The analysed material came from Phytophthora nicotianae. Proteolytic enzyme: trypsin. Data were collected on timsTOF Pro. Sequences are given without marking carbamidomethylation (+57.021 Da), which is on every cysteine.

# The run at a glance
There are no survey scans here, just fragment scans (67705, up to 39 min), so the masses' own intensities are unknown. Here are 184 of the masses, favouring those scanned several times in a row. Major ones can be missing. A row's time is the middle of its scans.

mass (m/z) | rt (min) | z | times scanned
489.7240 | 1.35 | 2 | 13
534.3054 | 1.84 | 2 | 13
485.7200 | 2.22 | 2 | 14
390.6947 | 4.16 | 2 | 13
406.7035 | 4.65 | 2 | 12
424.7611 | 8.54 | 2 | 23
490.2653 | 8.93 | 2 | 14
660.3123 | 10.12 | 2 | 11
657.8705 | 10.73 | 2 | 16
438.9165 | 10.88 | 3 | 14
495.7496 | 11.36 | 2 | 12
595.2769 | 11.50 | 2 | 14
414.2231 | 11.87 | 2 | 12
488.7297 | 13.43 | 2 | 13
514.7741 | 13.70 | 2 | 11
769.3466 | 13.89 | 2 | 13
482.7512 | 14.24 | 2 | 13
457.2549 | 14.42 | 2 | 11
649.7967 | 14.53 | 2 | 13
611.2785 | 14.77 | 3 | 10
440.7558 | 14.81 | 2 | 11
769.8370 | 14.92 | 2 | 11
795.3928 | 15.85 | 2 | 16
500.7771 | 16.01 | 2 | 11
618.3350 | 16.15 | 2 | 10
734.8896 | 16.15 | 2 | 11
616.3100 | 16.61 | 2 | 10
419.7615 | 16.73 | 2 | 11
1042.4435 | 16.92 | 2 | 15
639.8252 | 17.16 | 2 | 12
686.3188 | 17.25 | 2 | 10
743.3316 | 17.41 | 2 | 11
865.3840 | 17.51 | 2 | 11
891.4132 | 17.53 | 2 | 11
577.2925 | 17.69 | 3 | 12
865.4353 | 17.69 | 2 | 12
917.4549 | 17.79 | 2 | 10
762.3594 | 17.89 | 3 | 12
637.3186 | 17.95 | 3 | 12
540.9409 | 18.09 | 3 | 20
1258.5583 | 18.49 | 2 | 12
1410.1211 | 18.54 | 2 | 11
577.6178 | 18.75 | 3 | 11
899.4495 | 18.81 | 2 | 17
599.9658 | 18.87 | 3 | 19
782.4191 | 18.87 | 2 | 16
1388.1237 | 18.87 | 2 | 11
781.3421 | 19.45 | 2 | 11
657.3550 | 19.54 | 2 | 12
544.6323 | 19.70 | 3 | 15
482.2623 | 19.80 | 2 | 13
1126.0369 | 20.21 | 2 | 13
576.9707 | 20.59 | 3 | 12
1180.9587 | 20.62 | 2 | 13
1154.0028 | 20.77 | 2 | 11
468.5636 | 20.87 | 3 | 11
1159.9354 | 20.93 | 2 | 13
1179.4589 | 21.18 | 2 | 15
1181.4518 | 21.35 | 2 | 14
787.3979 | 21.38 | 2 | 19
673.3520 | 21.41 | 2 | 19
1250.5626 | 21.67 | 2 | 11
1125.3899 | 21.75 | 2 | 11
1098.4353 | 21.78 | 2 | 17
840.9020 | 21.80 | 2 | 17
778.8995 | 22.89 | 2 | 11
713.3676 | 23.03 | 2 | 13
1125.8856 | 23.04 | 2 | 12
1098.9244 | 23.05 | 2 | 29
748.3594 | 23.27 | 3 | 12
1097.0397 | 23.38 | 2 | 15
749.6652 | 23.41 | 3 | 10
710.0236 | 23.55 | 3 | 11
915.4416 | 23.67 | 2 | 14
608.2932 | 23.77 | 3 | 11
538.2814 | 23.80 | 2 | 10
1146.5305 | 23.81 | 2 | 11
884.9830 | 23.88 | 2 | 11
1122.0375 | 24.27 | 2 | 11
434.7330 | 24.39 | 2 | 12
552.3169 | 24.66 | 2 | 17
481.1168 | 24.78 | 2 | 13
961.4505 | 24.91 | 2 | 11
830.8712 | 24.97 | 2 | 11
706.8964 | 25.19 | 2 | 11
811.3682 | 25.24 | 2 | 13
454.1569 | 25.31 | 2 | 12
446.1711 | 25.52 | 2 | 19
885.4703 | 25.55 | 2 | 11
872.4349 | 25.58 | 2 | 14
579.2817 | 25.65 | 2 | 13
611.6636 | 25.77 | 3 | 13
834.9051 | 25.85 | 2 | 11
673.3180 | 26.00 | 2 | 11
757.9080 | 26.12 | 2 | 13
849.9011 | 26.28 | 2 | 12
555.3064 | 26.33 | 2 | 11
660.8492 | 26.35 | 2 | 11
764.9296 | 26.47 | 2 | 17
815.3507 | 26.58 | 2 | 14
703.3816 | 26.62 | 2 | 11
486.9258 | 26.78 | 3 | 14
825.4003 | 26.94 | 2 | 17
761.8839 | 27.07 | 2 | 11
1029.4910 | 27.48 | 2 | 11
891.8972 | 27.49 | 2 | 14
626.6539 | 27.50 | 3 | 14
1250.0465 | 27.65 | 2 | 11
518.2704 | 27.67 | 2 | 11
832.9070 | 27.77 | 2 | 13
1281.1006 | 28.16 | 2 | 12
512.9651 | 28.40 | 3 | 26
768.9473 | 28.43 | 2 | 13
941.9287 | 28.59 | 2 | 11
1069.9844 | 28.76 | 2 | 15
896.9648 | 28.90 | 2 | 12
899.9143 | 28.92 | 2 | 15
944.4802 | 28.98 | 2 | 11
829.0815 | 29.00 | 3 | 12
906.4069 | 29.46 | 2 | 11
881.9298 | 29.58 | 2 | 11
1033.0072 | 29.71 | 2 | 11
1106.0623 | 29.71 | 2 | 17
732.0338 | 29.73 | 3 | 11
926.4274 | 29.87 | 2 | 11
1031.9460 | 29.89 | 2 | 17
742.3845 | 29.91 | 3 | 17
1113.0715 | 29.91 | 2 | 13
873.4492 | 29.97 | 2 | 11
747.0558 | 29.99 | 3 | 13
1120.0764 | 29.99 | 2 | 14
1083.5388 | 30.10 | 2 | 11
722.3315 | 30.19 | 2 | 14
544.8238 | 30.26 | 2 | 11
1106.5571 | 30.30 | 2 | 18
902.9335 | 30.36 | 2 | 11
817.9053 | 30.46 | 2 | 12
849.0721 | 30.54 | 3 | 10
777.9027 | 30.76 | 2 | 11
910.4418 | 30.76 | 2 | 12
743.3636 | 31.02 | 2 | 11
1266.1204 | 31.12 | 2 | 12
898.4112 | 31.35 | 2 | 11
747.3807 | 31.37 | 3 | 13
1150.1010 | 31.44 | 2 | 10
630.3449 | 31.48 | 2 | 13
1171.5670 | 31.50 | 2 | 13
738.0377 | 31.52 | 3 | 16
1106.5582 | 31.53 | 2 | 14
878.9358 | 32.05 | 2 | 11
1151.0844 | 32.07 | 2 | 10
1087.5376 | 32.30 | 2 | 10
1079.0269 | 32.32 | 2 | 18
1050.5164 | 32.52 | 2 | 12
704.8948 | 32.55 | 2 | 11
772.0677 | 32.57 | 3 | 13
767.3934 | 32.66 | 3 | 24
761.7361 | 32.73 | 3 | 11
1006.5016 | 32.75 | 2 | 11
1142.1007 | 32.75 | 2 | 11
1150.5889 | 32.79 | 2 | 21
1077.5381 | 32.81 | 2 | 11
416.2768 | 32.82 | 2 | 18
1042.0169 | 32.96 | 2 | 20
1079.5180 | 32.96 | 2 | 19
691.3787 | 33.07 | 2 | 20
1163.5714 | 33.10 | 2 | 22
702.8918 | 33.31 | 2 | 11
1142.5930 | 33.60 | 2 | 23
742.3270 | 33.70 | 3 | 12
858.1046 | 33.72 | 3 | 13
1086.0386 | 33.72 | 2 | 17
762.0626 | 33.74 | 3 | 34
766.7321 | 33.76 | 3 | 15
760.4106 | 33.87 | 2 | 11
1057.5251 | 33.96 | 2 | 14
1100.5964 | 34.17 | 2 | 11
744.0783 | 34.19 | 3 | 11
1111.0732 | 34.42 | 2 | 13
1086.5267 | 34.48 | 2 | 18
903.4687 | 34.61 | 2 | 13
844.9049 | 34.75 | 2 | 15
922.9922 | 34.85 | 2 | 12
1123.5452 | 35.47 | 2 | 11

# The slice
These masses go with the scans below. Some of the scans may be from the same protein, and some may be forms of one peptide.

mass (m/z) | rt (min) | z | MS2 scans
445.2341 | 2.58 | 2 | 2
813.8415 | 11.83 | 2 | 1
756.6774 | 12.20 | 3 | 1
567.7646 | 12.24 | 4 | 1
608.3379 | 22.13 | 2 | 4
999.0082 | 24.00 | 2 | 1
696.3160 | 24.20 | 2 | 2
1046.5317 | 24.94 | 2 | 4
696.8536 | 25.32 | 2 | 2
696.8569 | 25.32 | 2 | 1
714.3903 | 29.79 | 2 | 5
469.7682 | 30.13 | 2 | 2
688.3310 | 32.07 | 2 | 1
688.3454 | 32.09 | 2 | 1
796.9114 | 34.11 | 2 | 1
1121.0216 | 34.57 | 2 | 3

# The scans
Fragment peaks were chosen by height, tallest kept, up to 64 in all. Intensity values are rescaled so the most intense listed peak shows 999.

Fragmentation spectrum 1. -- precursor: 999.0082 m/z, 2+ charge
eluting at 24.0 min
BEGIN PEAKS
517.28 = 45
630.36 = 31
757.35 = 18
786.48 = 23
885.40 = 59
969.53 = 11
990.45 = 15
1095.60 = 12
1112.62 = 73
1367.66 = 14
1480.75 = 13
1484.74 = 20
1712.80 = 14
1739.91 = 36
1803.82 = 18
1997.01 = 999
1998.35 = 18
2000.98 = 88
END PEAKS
Assignment: EQVGVEDGAPTQGVLPASSR (confidence 90%)
Fragment matches: 1997.01 (precursor+), 1112.62 (y11+), 885.40 (b9+), 517.28 (y5+), 1739.91 (y18+), 630.36 (y6+), 1484.74 (y15+), 757.35 (b7+), 1367.66 (b14+), 1480.75 (b15+), 1095.60 (y11-NH3+)

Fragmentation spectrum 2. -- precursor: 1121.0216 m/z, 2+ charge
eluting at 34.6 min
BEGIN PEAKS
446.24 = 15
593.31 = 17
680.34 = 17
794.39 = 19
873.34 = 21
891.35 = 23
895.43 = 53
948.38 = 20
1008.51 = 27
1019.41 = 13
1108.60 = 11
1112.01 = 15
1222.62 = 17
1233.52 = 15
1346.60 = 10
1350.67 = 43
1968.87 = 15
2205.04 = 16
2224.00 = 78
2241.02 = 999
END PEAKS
Assignment: DGTAADCSLGADVITNSFGVDR (confidence 90%)
Fragment matches: 2241.02 (precursor+), 895.43 (y8+), 1350.67 (y13+), 1008.51 (y9+), 891.35 (b9+), 873.34 (b9-H2O+), 948.38 (b10+), 794.39 (y7+), 593.31 (y5+), 680.34 (y6+), 1222.62 (y11+), 1233.52 (b13+), 1112.01 (precursor-H2O++), 446.24 (y4+), 1019.41 (b11+), 1346.60 (b14+)

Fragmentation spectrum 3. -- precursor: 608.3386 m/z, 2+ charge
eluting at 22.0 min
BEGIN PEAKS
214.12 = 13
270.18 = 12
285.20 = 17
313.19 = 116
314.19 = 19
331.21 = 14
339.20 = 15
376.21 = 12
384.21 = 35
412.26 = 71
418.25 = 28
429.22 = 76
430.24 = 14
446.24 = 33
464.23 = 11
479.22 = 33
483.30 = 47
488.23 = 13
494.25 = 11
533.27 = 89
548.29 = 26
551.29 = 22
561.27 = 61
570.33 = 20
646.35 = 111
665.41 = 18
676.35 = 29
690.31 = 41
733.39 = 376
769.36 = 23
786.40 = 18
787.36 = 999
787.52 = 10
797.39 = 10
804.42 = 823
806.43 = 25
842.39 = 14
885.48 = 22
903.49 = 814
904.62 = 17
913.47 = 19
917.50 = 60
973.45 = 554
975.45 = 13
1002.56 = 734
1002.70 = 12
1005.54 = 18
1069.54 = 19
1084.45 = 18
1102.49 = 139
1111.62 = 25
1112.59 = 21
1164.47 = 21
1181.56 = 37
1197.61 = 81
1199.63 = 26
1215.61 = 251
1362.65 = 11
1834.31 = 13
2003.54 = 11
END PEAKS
Assignment: NVVVASIDSGVR (confidence 99%)
Fragment matches: 804.42 (y8+), 903.49 (y9+), 1002.56 (y10+), 733.39 (y7+), 313.19 (b3+), 646.35 (y6+), 533.27 (y5+), 412.26 (b4+), 483.30 (b5+), 418.25 (y4+), 885.48 (b9+), 570.33 (b6+), 314.19 (y3-NH3+), 786.40 (y8-H2O+), 665.41 (b7-H2O+), 285.20 (a3+), 331.21 (y3+), 214.12 (b2+), 270.18 (internal VVA)

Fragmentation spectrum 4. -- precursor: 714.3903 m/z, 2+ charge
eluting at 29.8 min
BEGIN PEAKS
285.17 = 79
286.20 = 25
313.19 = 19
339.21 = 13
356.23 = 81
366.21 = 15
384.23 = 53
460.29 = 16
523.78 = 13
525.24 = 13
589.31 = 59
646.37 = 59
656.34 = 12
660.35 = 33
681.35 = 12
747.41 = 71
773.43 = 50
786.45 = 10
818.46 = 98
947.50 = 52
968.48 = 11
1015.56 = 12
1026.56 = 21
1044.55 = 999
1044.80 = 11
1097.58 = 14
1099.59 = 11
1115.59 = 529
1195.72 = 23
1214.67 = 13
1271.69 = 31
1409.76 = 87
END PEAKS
Assignment: GVGVAPEATWITAR (confidence 99%)
Fragment matches: 1044.55 (y9+), 1115.59 (y10+), 818.46 (y7+), 356.23 (a5+), 747.41 (y6+), 646.37 (y5+), 384.23 (b5+), 947.50 (y8+), 1271.69 (y12+), 1026.56 (y9-H2O+), 313.19 (b4+), 460.29 (y4+), 366.21 (b5-H2O+), 1097.58 (y10-H2O+), 1214.67 (y11+), 681.35 (b8+), 968.48 (b10+)

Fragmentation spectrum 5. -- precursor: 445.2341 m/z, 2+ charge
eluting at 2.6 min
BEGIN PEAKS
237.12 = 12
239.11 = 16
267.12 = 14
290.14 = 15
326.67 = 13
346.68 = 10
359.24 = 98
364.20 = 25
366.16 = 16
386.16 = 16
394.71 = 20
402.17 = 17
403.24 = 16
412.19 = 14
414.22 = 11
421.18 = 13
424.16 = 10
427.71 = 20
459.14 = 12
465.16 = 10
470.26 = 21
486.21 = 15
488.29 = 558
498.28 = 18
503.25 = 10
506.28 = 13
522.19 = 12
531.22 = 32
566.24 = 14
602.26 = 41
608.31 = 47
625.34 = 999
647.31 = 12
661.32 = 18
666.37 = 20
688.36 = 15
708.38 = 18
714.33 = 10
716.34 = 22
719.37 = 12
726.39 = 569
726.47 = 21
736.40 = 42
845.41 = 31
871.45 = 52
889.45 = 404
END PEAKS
Assignment: YTHEALR (confidence 99%)
Fragment matches: 625.34 (y5+), 726.39 (y6+), 488.29 (y4+), 889.45 (precursor+), 359.24 (y3+), 608.31 (y5-NH3+), 602.26 (b5+), 531.22 (b4+), 470.26 (y4-H2O+), 708.38 (y6-H2O+), 402.17 (b3+), 239.11 (internal TH), 237.12 (a2+)

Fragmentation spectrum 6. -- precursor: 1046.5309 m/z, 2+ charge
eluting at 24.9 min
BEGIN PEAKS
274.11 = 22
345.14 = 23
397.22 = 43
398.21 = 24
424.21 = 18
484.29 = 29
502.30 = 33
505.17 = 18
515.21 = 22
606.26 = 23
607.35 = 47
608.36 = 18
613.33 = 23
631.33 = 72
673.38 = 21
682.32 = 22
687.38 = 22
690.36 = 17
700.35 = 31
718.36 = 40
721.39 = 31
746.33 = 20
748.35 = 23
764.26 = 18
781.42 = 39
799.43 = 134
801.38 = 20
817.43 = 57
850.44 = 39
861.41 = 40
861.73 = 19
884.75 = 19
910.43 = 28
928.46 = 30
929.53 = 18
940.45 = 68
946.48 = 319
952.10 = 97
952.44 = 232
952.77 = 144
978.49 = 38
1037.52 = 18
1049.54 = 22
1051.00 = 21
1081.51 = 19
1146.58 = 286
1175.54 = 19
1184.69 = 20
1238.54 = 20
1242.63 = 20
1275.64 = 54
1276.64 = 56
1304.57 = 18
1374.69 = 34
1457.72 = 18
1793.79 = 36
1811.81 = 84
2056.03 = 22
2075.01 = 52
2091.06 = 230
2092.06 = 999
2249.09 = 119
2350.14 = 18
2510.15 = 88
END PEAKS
Assignment: VITTSESVEPAQENPLYSK (confidence 99%)
Fragment matches: 2092.06 (precursor+), 946.48 (b9+), 1146.58 (y10+), 799.43 (b8-H2O+), 631.33 (b6+), 940.45 (y17++), 817.43 (b8+), 1276.64 (y11+ M+1), 1275.64 (y11+), 607.35 (y5+), 718.36 (b7+), 850.44 (y7+), 978.49 (y8+), 1374.69 (y12+), 700.35 (b7-H2O+), 721.39 (y6+), 928.46 (b9-H2O+), 484.29 (b5-H2O+), 613.33 (b6-H2O+), 1049.54 (y9+), 1242.63 (b12+), 1037.52 (precursor-H2O++)

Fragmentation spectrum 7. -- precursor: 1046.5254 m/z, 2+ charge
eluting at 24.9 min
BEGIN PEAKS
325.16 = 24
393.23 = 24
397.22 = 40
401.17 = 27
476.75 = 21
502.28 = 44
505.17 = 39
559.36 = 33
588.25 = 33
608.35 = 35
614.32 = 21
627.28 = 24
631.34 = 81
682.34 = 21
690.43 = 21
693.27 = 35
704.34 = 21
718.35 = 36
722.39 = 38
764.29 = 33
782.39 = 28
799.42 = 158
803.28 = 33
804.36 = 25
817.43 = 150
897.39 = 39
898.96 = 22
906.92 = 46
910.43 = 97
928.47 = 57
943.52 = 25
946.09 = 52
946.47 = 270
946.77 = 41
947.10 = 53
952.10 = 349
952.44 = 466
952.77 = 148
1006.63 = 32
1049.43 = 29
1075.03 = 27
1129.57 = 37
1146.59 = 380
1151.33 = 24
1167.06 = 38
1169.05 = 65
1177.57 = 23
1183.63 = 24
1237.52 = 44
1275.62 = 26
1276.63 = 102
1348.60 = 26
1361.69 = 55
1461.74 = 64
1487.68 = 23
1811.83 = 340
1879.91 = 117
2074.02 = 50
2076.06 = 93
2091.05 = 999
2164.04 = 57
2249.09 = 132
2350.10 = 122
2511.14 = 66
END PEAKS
Same precursor as scan 6 and at about the same time. Shared peaks include that scan's b6+, b7+, b8+, b9+, y10+ and y11+.
Assignment: VITTSESVEPAQENPLYSK (confidence 90%)
Fragment matches: 1146.59 (y10+), 946.47 (b9+), 799.42 (b8-H2O+), 817.43 (b8+), 1879.91 (y17+), 631.34 (b6+), 1461.74 (y13+), 928.47 (b9-H2O+), 502.28 (b5+), 1129.57 (y10-NH3+), 718.35 (b7+), 1275.62 (y11+)

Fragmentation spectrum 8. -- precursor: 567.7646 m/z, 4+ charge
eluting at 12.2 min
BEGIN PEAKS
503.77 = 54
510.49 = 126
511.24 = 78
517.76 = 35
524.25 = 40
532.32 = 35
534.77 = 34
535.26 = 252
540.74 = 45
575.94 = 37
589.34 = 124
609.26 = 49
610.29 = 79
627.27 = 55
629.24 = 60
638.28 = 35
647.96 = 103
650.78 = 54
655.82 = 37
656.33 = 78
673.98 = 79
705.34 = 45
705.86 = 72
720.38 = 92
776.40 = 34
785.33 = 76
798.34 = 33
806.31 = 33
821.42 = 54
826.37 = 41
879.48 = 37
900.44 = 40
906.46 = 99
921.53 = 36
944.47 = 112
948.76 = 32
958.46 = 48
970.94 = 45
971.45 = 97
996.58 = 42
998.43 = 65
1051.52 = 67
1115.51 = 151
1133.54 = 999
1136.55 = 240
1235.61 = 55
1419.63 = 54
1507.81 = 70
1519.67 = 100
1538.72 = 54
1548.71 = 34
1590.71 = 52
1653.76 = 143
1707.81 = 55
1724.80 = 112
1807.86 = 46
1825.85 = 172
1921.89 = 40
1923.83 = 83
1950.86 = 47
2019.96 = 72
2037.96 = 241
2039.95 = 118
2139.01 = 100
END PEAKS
Assignment: ETPDTADEVGHGTHTMGTAVGGK (confidence 99%)
Fragment matches: 2037.96 (y21+), 1825.85 (y19+), 1653.76 (y17+), 589.34 (y7+), 1724.80 (y18+), 2139.01 (y22+), 971.45 (y20++ M+1), 720.38 (y8+), 1923.83 (y20-NH3+), 2019.96 (y21-H2O+), 629.24 (internal PDTADE), 1235.61 (y13-H2O+), 1707.81 (y18-NH3+), 1538.72 (y16+), 821.42 (y9+), 1807.86 (y19-H2O+), 970.94 (y20++), 705.34 (y15++), 655.82 (y14++), 532.32 (y6+)

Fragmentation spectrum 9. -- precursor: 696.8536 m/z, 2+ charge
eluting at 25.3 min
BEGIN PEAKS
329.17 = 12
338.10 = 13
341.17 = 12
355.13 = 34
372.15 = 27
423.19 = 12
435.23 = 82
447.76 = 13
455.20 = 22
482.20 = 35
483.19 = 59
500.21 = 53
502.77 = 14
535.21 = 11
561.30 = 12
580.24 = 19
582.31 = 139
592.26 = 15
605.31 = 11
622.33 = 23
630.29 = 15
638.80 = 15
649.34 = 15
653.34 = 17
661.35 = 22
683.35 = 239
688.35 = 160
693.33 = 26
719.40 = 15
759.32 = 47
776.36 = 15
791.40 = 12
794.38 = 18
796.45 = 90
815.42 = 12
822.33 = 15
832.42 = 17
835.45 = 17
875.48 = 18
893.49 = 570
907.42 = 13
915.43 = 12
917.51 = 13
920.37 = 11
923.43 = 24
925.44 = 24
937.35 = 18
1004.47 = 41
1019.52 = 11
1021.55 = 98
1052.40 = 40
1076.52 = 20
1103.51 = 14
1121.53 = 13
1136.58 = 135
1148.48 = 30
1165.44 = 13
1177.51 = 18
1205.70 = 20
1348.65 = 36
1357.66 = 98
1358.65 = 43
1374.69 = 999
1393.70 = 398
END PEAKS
Assignment: QQDQPLTFYPR (confidence 99%)
Fragment matches: 893.49 (y7+), 683.35 (y5+), 688.35 (precursor-NH3++), 582.31 (y4+), 1136.58 (y9+), 1021.55 (y8+), 796.45 (y6+), 435.23 (y3+), 483.19 (b4-NH3+), 500.21 (b4+), 482.20 (b4-H2O+), 355.13 (b3-NH3+), 372.15 (b3+), 693.33 (b6-NH3+), 622.33 (internal PLTFY), 580.24 (b5-NH3+), 875.48 (y7-H2O+), 794.38 (b7-NH3+), 502.77 (y8-NH3++), 1103.51 (b9-H2O+), 1121.53 (b9+)

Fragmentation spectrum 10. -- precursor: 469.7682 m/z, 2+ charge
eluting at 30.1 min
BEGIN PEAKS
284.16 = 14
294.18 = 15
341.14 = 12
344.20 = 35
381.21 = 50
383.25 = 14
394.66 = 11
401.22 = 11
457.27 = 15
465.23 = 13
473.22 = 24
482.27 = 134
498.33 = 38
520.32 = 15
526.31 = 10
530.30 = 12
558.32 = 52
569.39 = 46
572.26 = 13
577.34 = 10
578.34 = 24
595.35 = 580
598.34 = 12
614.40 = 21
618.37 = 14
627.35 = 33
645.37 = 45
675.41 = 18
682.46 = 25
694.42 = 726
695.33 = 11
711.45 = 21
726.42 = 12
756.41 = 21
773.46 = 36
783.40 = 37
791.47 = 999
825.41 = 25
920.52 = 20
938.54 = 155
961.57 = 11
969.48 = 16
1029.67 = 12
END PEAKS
Assignment: FPVLTSFK (confidence 90%)
Fragment matches: 791.47 (y7+), 694.42 (y6+), 595.35 (y5+), 938.54 (precursor+), 482.27 (y4+), 558.32 (b5+), 381.21 (y3+), 645.37 (b6+), 773.46 (y7-H2O+), 344.20 (b3+), 627.35 (b6-H2O+), 294.18 (y2+), 465.23 (y4-NH3+), 577.34 (y5-H2O+)

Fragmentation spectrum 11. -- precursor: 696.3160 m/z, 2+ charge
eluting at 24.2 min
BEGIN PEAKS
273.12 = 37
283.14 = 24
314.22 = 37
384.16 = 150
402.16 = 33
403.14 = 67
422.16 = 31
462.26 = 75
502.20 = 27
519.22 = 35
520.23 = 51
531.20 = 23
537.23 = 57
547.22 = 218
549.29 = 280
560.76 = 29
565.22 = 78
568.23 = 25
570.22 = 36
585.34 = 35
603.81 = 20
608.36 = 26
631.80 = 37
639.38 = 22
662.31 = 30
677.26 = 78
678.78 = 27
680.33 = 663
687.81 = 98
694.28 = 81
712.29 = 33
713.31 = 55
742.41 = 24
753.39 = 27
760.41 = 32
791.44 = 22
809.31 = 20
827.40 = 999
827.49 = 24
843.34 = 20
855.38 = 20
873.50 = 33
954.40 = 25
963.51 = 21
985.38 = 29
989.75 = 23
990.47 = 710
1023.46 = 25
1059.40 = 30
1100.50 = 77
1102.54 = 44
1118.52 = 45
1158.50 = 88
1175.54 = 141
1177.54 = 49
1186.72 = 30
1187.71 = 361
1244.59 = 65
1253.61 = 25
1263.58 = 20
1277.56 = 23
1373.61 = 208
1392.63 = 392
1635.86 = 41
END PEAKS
Assignment: ESGQYFMSDSLK (confidence 99%)
Fragment matches: 827.40 (y7+), 990.47 (y8+), 680.33 (y6+), 549.29 (y5+), 547.22 (b5-H2O+), 384.16 (b4-H2O+), 1175.54 (y10+), 1158.50 (y10-NH3+), 694.28 (b6-H2O+), 565.22 (b5+), 1100.50 (y9-H2O+), 462.26 (y4+), 537.23 (a5+), 1118.52 (y9+), 631.80 (y11++), 273.12 (internal SGQ), 402.16 (b4+), 712.29 (b6+), 662.31 (y6-H2O+), 843.34 (b7+)

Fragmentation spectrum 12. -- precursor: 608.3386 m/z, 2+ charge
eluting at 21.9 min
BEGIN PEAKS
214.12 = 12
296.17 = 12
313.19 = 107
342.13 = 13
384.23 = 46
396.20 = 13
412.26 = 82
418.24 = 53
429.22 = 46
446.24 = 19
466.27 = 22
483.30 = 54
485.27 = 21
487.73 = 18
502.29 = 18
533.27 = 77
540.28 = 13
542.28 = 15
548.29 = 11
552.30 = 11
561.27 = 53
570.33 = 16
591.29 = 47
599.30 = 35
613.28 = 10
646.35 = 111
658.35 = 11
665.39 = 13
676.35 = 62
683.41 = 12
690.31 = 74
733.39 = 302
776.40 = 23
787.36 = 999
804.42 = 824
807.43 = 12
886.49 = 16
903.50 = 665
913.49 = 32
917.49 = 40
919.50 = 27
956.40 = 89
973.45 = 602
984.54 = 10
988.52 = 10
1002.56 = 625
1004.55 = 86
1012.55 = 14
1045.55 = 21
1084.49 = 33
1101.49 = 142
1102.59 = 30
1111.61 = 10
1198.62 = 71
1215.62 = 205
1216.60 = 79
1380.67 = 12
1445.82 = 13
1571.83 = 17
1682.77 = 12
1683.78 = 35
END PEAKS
Same precursor as scan 3 and at about the same time. The peaks in common include that scan's b6+, y4+, y5+, y6+, y7+, y8+, y9+ and y10+.
Assignment: NVVVASIDSGVR (confidence 99%)
Fragment matches: 804.42 (y8+), 903.50 (y9+), 1002.56 (y10+), 733.39 (y7+), 646.35 (y6+), 313.19 (b3+), 412.26 (b4+), 533.27 (y5+), 483.30 (b5+), 418.24 (y4+), 466.27 (b5-NH3+), 570.33 (b6+), 296.17 (b3-NH3+), 214.12 (b2+), 683.41 (b7+), 984.54 (y10-H2O+)

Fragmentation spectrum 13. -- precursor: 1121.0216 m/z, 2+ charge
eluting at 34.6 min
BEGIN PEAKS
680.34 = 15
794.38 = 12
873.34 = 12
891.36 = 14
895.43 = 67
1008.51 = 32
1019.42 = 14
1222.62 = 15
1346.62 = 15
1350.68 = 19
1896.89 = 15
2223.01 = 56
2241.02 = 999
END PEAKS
Same precursor as scan 2 and at about the same time. Recurring here: scan 2's b11+, b14+, y6+, y7+, y8+, y9+, y11+ and y13+.
Assignment: DGTAADCSLGADVITNSFGVDR (confidence 90%)
Fragment matches: 2241.02 (precursor+), 895.43 (y8+), 1008.51 (y9+), 1350.68 (y13+), 1896.89 (y18+), 1222.62 (y11+), 680.34 (y6+), 1346.62 (b14+), 1019.42 (b11+), 891.36 (b9+), 794.38 (y7+), 873.34 (b9-H2O+)

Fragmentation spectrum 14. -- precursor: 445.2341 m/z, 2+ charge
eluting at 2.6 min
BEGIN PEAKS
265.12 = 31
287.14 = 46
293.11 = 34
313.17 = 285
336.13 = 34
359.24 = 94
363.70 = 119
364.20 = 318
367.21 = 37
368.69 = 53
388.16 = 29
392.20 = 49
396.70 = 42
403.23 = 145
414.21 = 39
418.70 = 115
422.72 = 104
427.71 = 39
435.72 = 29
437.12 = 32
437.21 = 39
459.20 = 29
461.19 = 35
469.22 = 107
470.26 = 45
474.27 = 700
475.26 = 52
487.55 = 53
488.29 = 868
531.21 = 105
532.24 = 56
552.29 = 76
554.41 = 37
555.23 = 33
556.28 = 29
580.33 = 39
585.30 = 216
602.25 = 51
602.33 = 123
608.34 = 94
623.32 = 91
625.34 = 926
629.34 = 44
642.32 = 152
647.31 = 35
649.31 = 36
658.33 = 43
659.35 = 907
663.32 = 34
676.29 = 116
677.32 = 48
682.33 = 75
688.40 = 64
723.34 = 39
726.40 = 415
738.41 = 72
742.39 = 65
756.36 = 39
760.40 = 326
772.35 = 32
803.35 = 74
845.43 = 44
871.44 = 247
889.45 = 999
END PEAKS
The same precursor as scan 5 and at about the same time. Shared peaks include that scan's b4+, b5+, y3+, y4+, y5+ and y6+.
Assignment: YTHEALR (confidence 98%)
Fragment matches: 889.45 (precursor+), 625.34 (y5+), 488.29 (y4+), 726.40 (y6+), 313.17 (y5++), 363.70 (y6++), 531.21 (b4+), 359.24 (y3+), 602.25 (b5+), 265.12 (b2+)

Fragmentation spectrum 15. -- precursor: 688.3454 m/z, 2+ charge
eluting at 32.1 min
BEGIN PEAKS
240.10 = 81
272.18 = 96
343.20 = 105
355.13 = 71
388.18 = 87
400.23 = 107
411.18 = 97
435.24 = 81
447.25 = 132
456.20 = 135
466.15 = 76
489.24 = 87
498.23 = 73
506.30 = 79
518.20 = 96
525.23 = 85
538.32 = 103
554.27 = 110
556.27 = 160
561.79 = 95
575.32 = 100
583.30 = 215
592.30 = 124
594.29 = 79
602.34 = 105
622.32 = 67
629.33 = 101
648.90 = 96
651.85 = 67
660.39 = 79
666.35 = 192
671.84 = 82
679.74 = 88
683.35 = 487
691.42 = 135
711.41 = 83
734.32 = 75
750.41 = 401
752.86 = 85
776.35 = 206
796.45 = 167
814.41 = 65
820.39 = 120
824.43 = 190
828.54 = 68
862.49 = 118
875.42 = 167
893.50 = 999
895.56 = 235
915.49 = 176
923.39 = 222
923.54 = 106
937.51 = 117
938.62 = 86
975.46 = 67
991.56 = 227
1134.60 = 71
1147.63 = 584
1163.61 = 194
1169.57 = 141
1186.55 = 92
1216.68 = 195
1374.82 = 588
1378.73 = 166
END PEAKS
Compared with scan 9, the neutral mass is about 17.02 Da lighter. Recurring here: scan 9's y3+, y5+, y6+ and y7+. Moved by the same mass: that scan's b3+ to 355.13.
Assignment: [Gln->pyro-Glu]-QQDQPLTFYPR (confidence 90%)
Fragment matches: 893.50 (y7+), 683.35 (y5+), 776.35 (b7-H2O+), 796.45 (y6+), 447.25 (y7++), 272.18 (y2+), 435.24 (y3+), 240.10 (b2+), 466.15 (b4-NH3+), 355.13 (b3+)

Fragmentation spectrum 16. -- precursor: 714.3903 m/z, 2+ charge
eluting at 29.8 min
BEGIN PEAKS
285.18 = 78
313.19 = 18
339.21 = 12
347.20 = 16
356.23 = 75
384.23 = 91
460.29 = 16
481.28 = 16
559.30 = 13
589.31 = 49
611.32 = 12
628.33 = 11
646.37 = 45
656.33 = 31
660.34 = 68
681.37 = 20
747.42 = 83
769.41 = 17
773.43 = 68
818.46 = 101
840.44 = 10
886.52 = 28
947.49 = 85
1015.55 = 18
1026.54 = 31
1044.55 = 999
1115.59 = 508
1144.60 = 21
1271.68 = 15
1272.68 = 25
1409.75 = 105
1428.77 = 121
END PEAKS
Same precursor as scan 4 and at about the same time. The peaks in common include scan 4's y4+, y5+, y6+, y7+, y8+, y9+, y10+ and y12+.
Assignment: GVGVAPEATWITAR (confidence 99%)
Fragment matches: 1044.55 (y9+), 1115.59 (y10+), 818.46 (y7+), 384.23 (b5+), 947.49 (y8+), 747.42 (y6+), 356.23 (a5+), 646.37 (y5+), 1026.54 (y9-H2O+), 313.19 (b4+), 347.20 (y3+), 481.28 (b6+), 460.29 (y4+), 1271.68 (y12+)

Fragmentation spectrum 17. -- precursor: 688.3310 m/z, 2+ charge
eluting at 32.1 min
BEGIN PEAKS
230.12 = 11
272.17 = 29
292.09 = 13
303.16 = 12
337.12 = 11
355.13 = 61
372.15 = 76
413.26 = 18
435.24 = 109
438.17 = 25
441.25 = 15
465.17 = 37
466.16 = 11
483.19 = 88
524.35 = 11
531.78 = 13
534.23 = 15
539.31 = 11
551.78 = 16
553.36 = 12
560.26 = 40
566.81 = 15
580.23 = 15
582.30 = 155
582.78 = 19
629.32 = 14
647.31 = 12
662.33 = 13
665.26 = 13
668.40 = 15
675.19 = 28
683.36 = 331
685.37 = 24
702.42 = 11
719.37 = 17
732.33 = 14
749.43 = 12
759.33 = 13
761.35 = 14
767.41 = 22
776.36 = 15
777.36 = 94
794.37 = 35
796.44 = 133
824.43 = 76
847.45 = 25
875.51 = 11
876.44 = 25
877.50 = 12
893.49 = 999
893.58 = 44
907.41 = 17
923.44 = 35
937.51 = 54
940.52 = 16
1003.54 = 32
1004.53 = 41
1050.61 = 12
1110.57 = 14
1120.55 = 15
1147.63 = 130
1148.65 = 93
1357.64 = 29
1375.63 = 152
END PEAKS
The same precursor as scan 15 and at about the same time. The peaks in common include that scan's b3+, y2+, y3+, y5+, y6+ and y7+.
Assignment: [Gln->pyro-Glu]-QQDQPLTFYPR (confidence 90%)
Fragment matches: 893.49 (y7+), 683.36 (y5+), 582.30 (y4+), 796.44 (y6+), 435.24 (y3+), 483.19 (b4+), 372.15 (internal QDQ), 355.13 (b3+), 1004.53 (y8-NH3+), 465.17 (b4-H2O+), 794.37 (b7+), 923.44 (b8-H2O+), 1003.54 (y8-H2O+), 272.17 (y2+), 776.36 (b7-H2O+), 580.23 (b5+), 337.12 (b3-H2O+), 466.16 (b4-NH3+)

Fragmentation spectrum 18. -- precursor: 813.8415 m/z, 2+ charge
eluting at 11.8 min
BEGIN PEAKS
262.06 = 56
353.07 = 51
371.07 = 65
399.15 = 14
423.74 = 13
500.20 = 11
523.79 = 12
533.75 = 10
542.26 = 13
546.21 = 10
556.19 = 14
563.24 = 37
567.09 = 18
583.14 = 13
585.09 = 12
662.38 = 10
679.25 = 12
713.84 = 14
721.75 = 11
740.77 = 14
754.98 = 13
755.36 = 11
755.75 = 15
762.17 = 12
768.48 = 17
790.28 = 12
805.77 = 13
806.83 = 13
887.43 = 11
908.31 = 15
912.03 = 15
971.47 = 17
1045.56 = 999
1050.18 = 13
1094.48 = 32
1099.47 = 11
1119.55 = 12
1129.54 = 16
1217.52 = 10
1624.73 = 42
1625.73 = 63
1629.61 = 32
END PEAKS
Assignment: none found

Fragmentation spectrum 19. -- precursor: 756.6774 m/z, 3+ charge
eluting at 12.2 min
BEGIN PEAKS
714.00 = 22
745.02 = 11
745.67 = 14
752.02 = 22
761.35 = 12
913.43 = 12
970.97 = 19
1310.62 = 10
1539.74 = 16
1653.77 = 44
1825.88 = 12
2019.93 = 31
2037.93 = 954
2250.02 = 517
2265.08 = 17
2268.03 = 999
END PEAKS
Same neutral mass as scan 8, in a different charge state and at about the same time. The peaks in common include scan 8's y17+, y19+ and y21+.
Assignment: ETPDTADEVGHGTHTMGTAVGGK (confidence 60%)
Fragment matches: 2268.03 (precursor+), 2037.93 (y21+), 1653.77 (y17+), 2019.93 (y21-H2O+), 1825.88 (y19+), 761.35 (y16-NH3++), 913.43 (y19++), 1310.62 (y14+)

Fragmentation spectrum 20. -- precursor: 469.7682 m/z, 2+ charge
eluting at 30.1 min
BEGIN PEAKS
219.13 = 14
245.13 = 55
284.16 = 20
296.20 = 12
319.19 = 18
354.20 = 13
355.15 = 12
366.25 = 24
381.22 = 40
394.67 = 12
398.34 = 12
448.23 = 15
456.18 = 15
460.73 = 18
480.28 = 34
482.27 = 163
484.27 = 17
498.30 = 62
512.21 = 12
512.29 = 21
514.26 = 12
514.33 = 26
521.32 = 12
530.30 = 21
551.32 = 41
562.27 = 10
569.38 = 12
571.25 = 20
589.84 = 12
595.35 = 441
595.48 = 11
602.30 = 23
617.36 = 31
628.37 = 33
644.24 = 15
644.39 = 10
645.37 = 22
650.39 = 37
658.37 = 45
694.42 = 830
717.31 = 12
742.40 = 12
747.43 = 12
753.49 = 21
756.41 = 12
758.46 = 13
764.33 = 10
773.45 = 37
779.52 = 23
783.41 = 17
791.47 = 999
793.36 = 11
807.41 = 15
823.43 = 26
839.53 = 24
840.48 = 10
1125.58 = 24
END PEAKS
The same precursor as scan 10 and at about the same time. The peaks in common include scan 10's b6+, y4+, y5+, y6+ and y7+.
Assignment: FPVLTSFK (confidence 90%)
Fragment matches: 791.47 (y7+), 694.42 (y6+), 595.35 (y5+), 482.27 (y4+), 245.13 (b2+), 773.45 (y7-H2O+), 617.36 (a6+), 645.37 (b6+)

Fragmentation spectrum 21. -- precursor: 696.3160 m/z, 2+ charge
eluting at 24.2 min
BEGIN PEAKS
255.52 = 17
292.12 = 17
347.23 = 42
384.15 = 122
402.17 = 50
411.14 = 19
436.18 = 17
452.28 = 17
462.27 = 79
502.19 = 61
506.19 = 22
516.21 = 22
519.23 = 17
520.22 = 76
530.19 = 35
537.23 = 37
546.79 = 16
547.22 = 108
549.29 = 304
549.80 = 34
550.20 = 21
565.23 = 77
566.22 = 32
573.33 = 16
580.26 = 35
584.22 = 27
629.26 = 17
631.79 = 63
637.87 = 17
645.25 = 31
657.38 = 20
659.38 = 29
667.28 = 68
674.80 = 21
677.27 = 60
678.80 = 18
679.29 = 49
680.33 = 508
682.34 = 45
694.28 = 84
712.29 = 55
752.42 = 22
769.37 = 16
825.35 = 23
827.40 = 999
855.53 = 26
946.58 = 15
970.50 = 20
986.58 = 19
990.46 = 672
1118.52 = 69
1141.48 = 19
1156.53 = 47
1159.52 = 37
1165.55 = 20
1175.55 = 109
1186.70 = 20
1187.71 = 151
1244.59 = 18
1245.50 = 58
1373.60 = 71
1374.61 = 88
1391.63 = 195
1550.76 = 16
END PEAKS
The same precursor as scan 11 and at about the same time. Recurring here: scan 11's b6+, y5+, y6+, y7+, y8+, y9+, y10+ and y11++.
Assignment: ESGQYFMSDSLK (confidence 99%)
Fragment matches: 827.40 (y7+), 990.46 (y8+), 680.33 (y6+), 549.29 (y5+), 384.15 (b4-H2O+), 1175.55 (y10+), 547.22 (b5-H2O+), 694.28 (b6-H2O+), 565.23 (b5+), 1118.52 (y9+), 631.79 (y11++), 1245.50 (b11+), 712.29 (b6+), 402.17 (b4+), 347.23 (y3+), 537.23 (a5+)

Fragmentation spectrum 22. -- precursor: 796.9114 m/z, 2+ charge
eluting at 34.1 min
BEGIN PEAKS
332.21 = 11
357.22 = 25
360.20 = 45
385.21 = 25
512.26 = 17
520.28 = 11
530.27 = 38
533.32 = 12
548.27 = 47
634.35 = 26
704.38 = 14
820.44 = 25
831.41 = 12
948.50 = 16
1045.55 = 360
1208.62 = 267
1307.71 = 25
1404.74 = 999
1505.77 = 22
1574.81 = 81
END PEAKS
Assignment: STPVYPQWTWLSK (confidence 99%)
Fragment matches: 1404.74 (y11+), 1045.55 (y8+), 1208.62 (y9+), 548.27 (b5+), 360.20 (internal PVY), 530.27 (b5-H2O+), 634.35 (y5+), 820.44 (y6+), 385.21 (b4+), 1505.77 (y12+), 948.50 (y7+), 533.32 (y4+)

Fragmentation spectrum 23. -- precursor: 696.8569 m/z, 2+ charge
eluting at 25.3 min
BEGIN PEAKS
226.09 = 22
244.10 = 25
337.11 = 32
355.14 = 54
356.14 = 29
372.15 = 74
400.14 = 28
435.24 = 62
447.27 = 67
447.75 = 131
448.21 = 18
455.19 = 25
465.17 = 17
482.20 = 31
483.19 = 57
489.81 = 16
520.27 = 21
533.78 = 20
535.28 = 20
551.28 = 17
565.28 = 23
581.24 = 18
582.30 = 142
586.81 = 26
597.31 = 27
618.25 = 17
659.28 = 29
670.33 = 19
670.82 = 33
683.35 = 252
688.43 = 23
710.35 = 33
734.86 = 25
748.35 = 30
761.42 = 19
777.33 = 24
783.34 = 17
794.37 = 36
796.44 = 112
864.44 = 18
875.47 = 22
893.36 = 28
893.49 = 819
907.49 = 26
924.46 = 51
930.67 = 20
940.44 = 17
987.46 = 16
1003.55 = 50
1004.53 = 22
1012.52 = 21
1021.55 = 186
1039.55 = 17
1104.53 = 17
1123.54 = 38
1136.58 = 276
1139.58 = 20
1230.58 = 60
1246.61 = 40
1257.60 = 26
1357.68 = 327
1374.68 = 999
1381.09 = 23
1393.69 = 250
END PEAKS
The same precursor as scan 9 and at about the same time. Recurring here: scan 9's b3+, y3+, y4+, y5+, y6+, y7+, y8+ and y9+.
Assignment: QQDQPLTFYPR (confidence 99%)
Fragment matches: 893.49 (y7+), 1136.58 (y9+), 683.35 (y5+), 1021.55 (y8+), 582.30 (y4+), 796.44 (y6+), 372.15 (b3+), 435.24 (y3+), 483.19 (b4-NH3+), 1003.55 (y8-H2O+), 1246.61 (y10-H2O+), 794.37 (b7-NH3+), 710.35 (b6+), 482.20 (b4-H2O+), 244.10 (internal QD), 565.28 (y4-NH3+), 1004.53 (y8-NH3+), 875.47 (y7-H2O+), 940.44 (b8-H2O+)

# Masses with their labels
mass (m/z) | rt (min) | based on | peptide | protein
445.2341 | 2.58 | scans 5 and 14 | YTHEALR | subtilisin (W2NK29)
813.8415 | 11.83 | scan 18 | unknown | -
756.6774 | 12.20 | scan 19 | ETPDTADEVGHGTHTMGTAVGGK (uncertain) | subtilisin (W2NK29), if the peptide is right
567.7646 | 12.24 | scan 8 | ETPDTADEVGHGTHTMGTAVGGK | subtilisin (W2NK29)
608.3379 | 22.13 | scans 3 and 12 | NVVVASIDSGVR | subtilisin (W2NK29)
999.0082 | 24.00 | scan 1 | EQVGVEDGAPTQGVLPASSR | Choline transporter-like protein (W2HGR1)
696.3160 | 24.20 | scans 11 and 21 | ESGQYFMSDSLK | Choline transporter-like protein (W2HGR1)
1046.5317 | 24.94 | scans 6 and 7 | VITTSESVEPAQENPLYSK | Choline transporter-like protein (W2HGR1)
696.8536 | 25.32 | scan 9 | QQDQPLTFYPR | Choline transporter-like protein (W2HGR1)
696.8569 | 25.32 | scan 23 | QQDQPLTFYPR | Choline transporter-like protein (W2HGR1)
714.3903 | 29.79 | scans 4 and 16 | GVGVAPEATWITAR | subtilisin (W2NK29)
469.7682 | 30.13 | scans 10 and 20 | FPVLTSFK | Choline transporter-like protein (W2HGR1)
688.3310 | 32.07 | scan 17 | [Gln->pyro-Glu]-QQDQPLTFYPR | Choline transporter-like protein (W2HGR1)
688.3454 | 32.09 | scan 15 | [Gln->pyro-Glu]-QQDQPLTFYPR | Choline transporter-like protein (W2HGR1)
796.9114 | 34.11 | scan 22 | STPVYPQWTWLSK | subtilisin (W2NK29)
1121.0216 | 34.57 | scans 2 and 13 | DGTAADCSLGADVITNSFGVDR | subtilisin (W2NK29)

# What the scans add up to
- Scans 1, 6, 7, 9, 10, 11, 15, 17, 20, 21 and 23: 5 peptides of Choline transporter-like protein (L915_02517, W2HGR1). These scans cover residues 8-27, 77-87, 220-238, 516-523 and 711-722 of its 745 residues.
- Scans 2, 3, 4, 5, 8, 12, 13, 14, 16 and 22: 6 peptides of subtilisin (L914_07384, W2NK29). These scans cover residues 169-187, 216-252 and 279-313 of its 532 residues. Scan 19 may belong here too.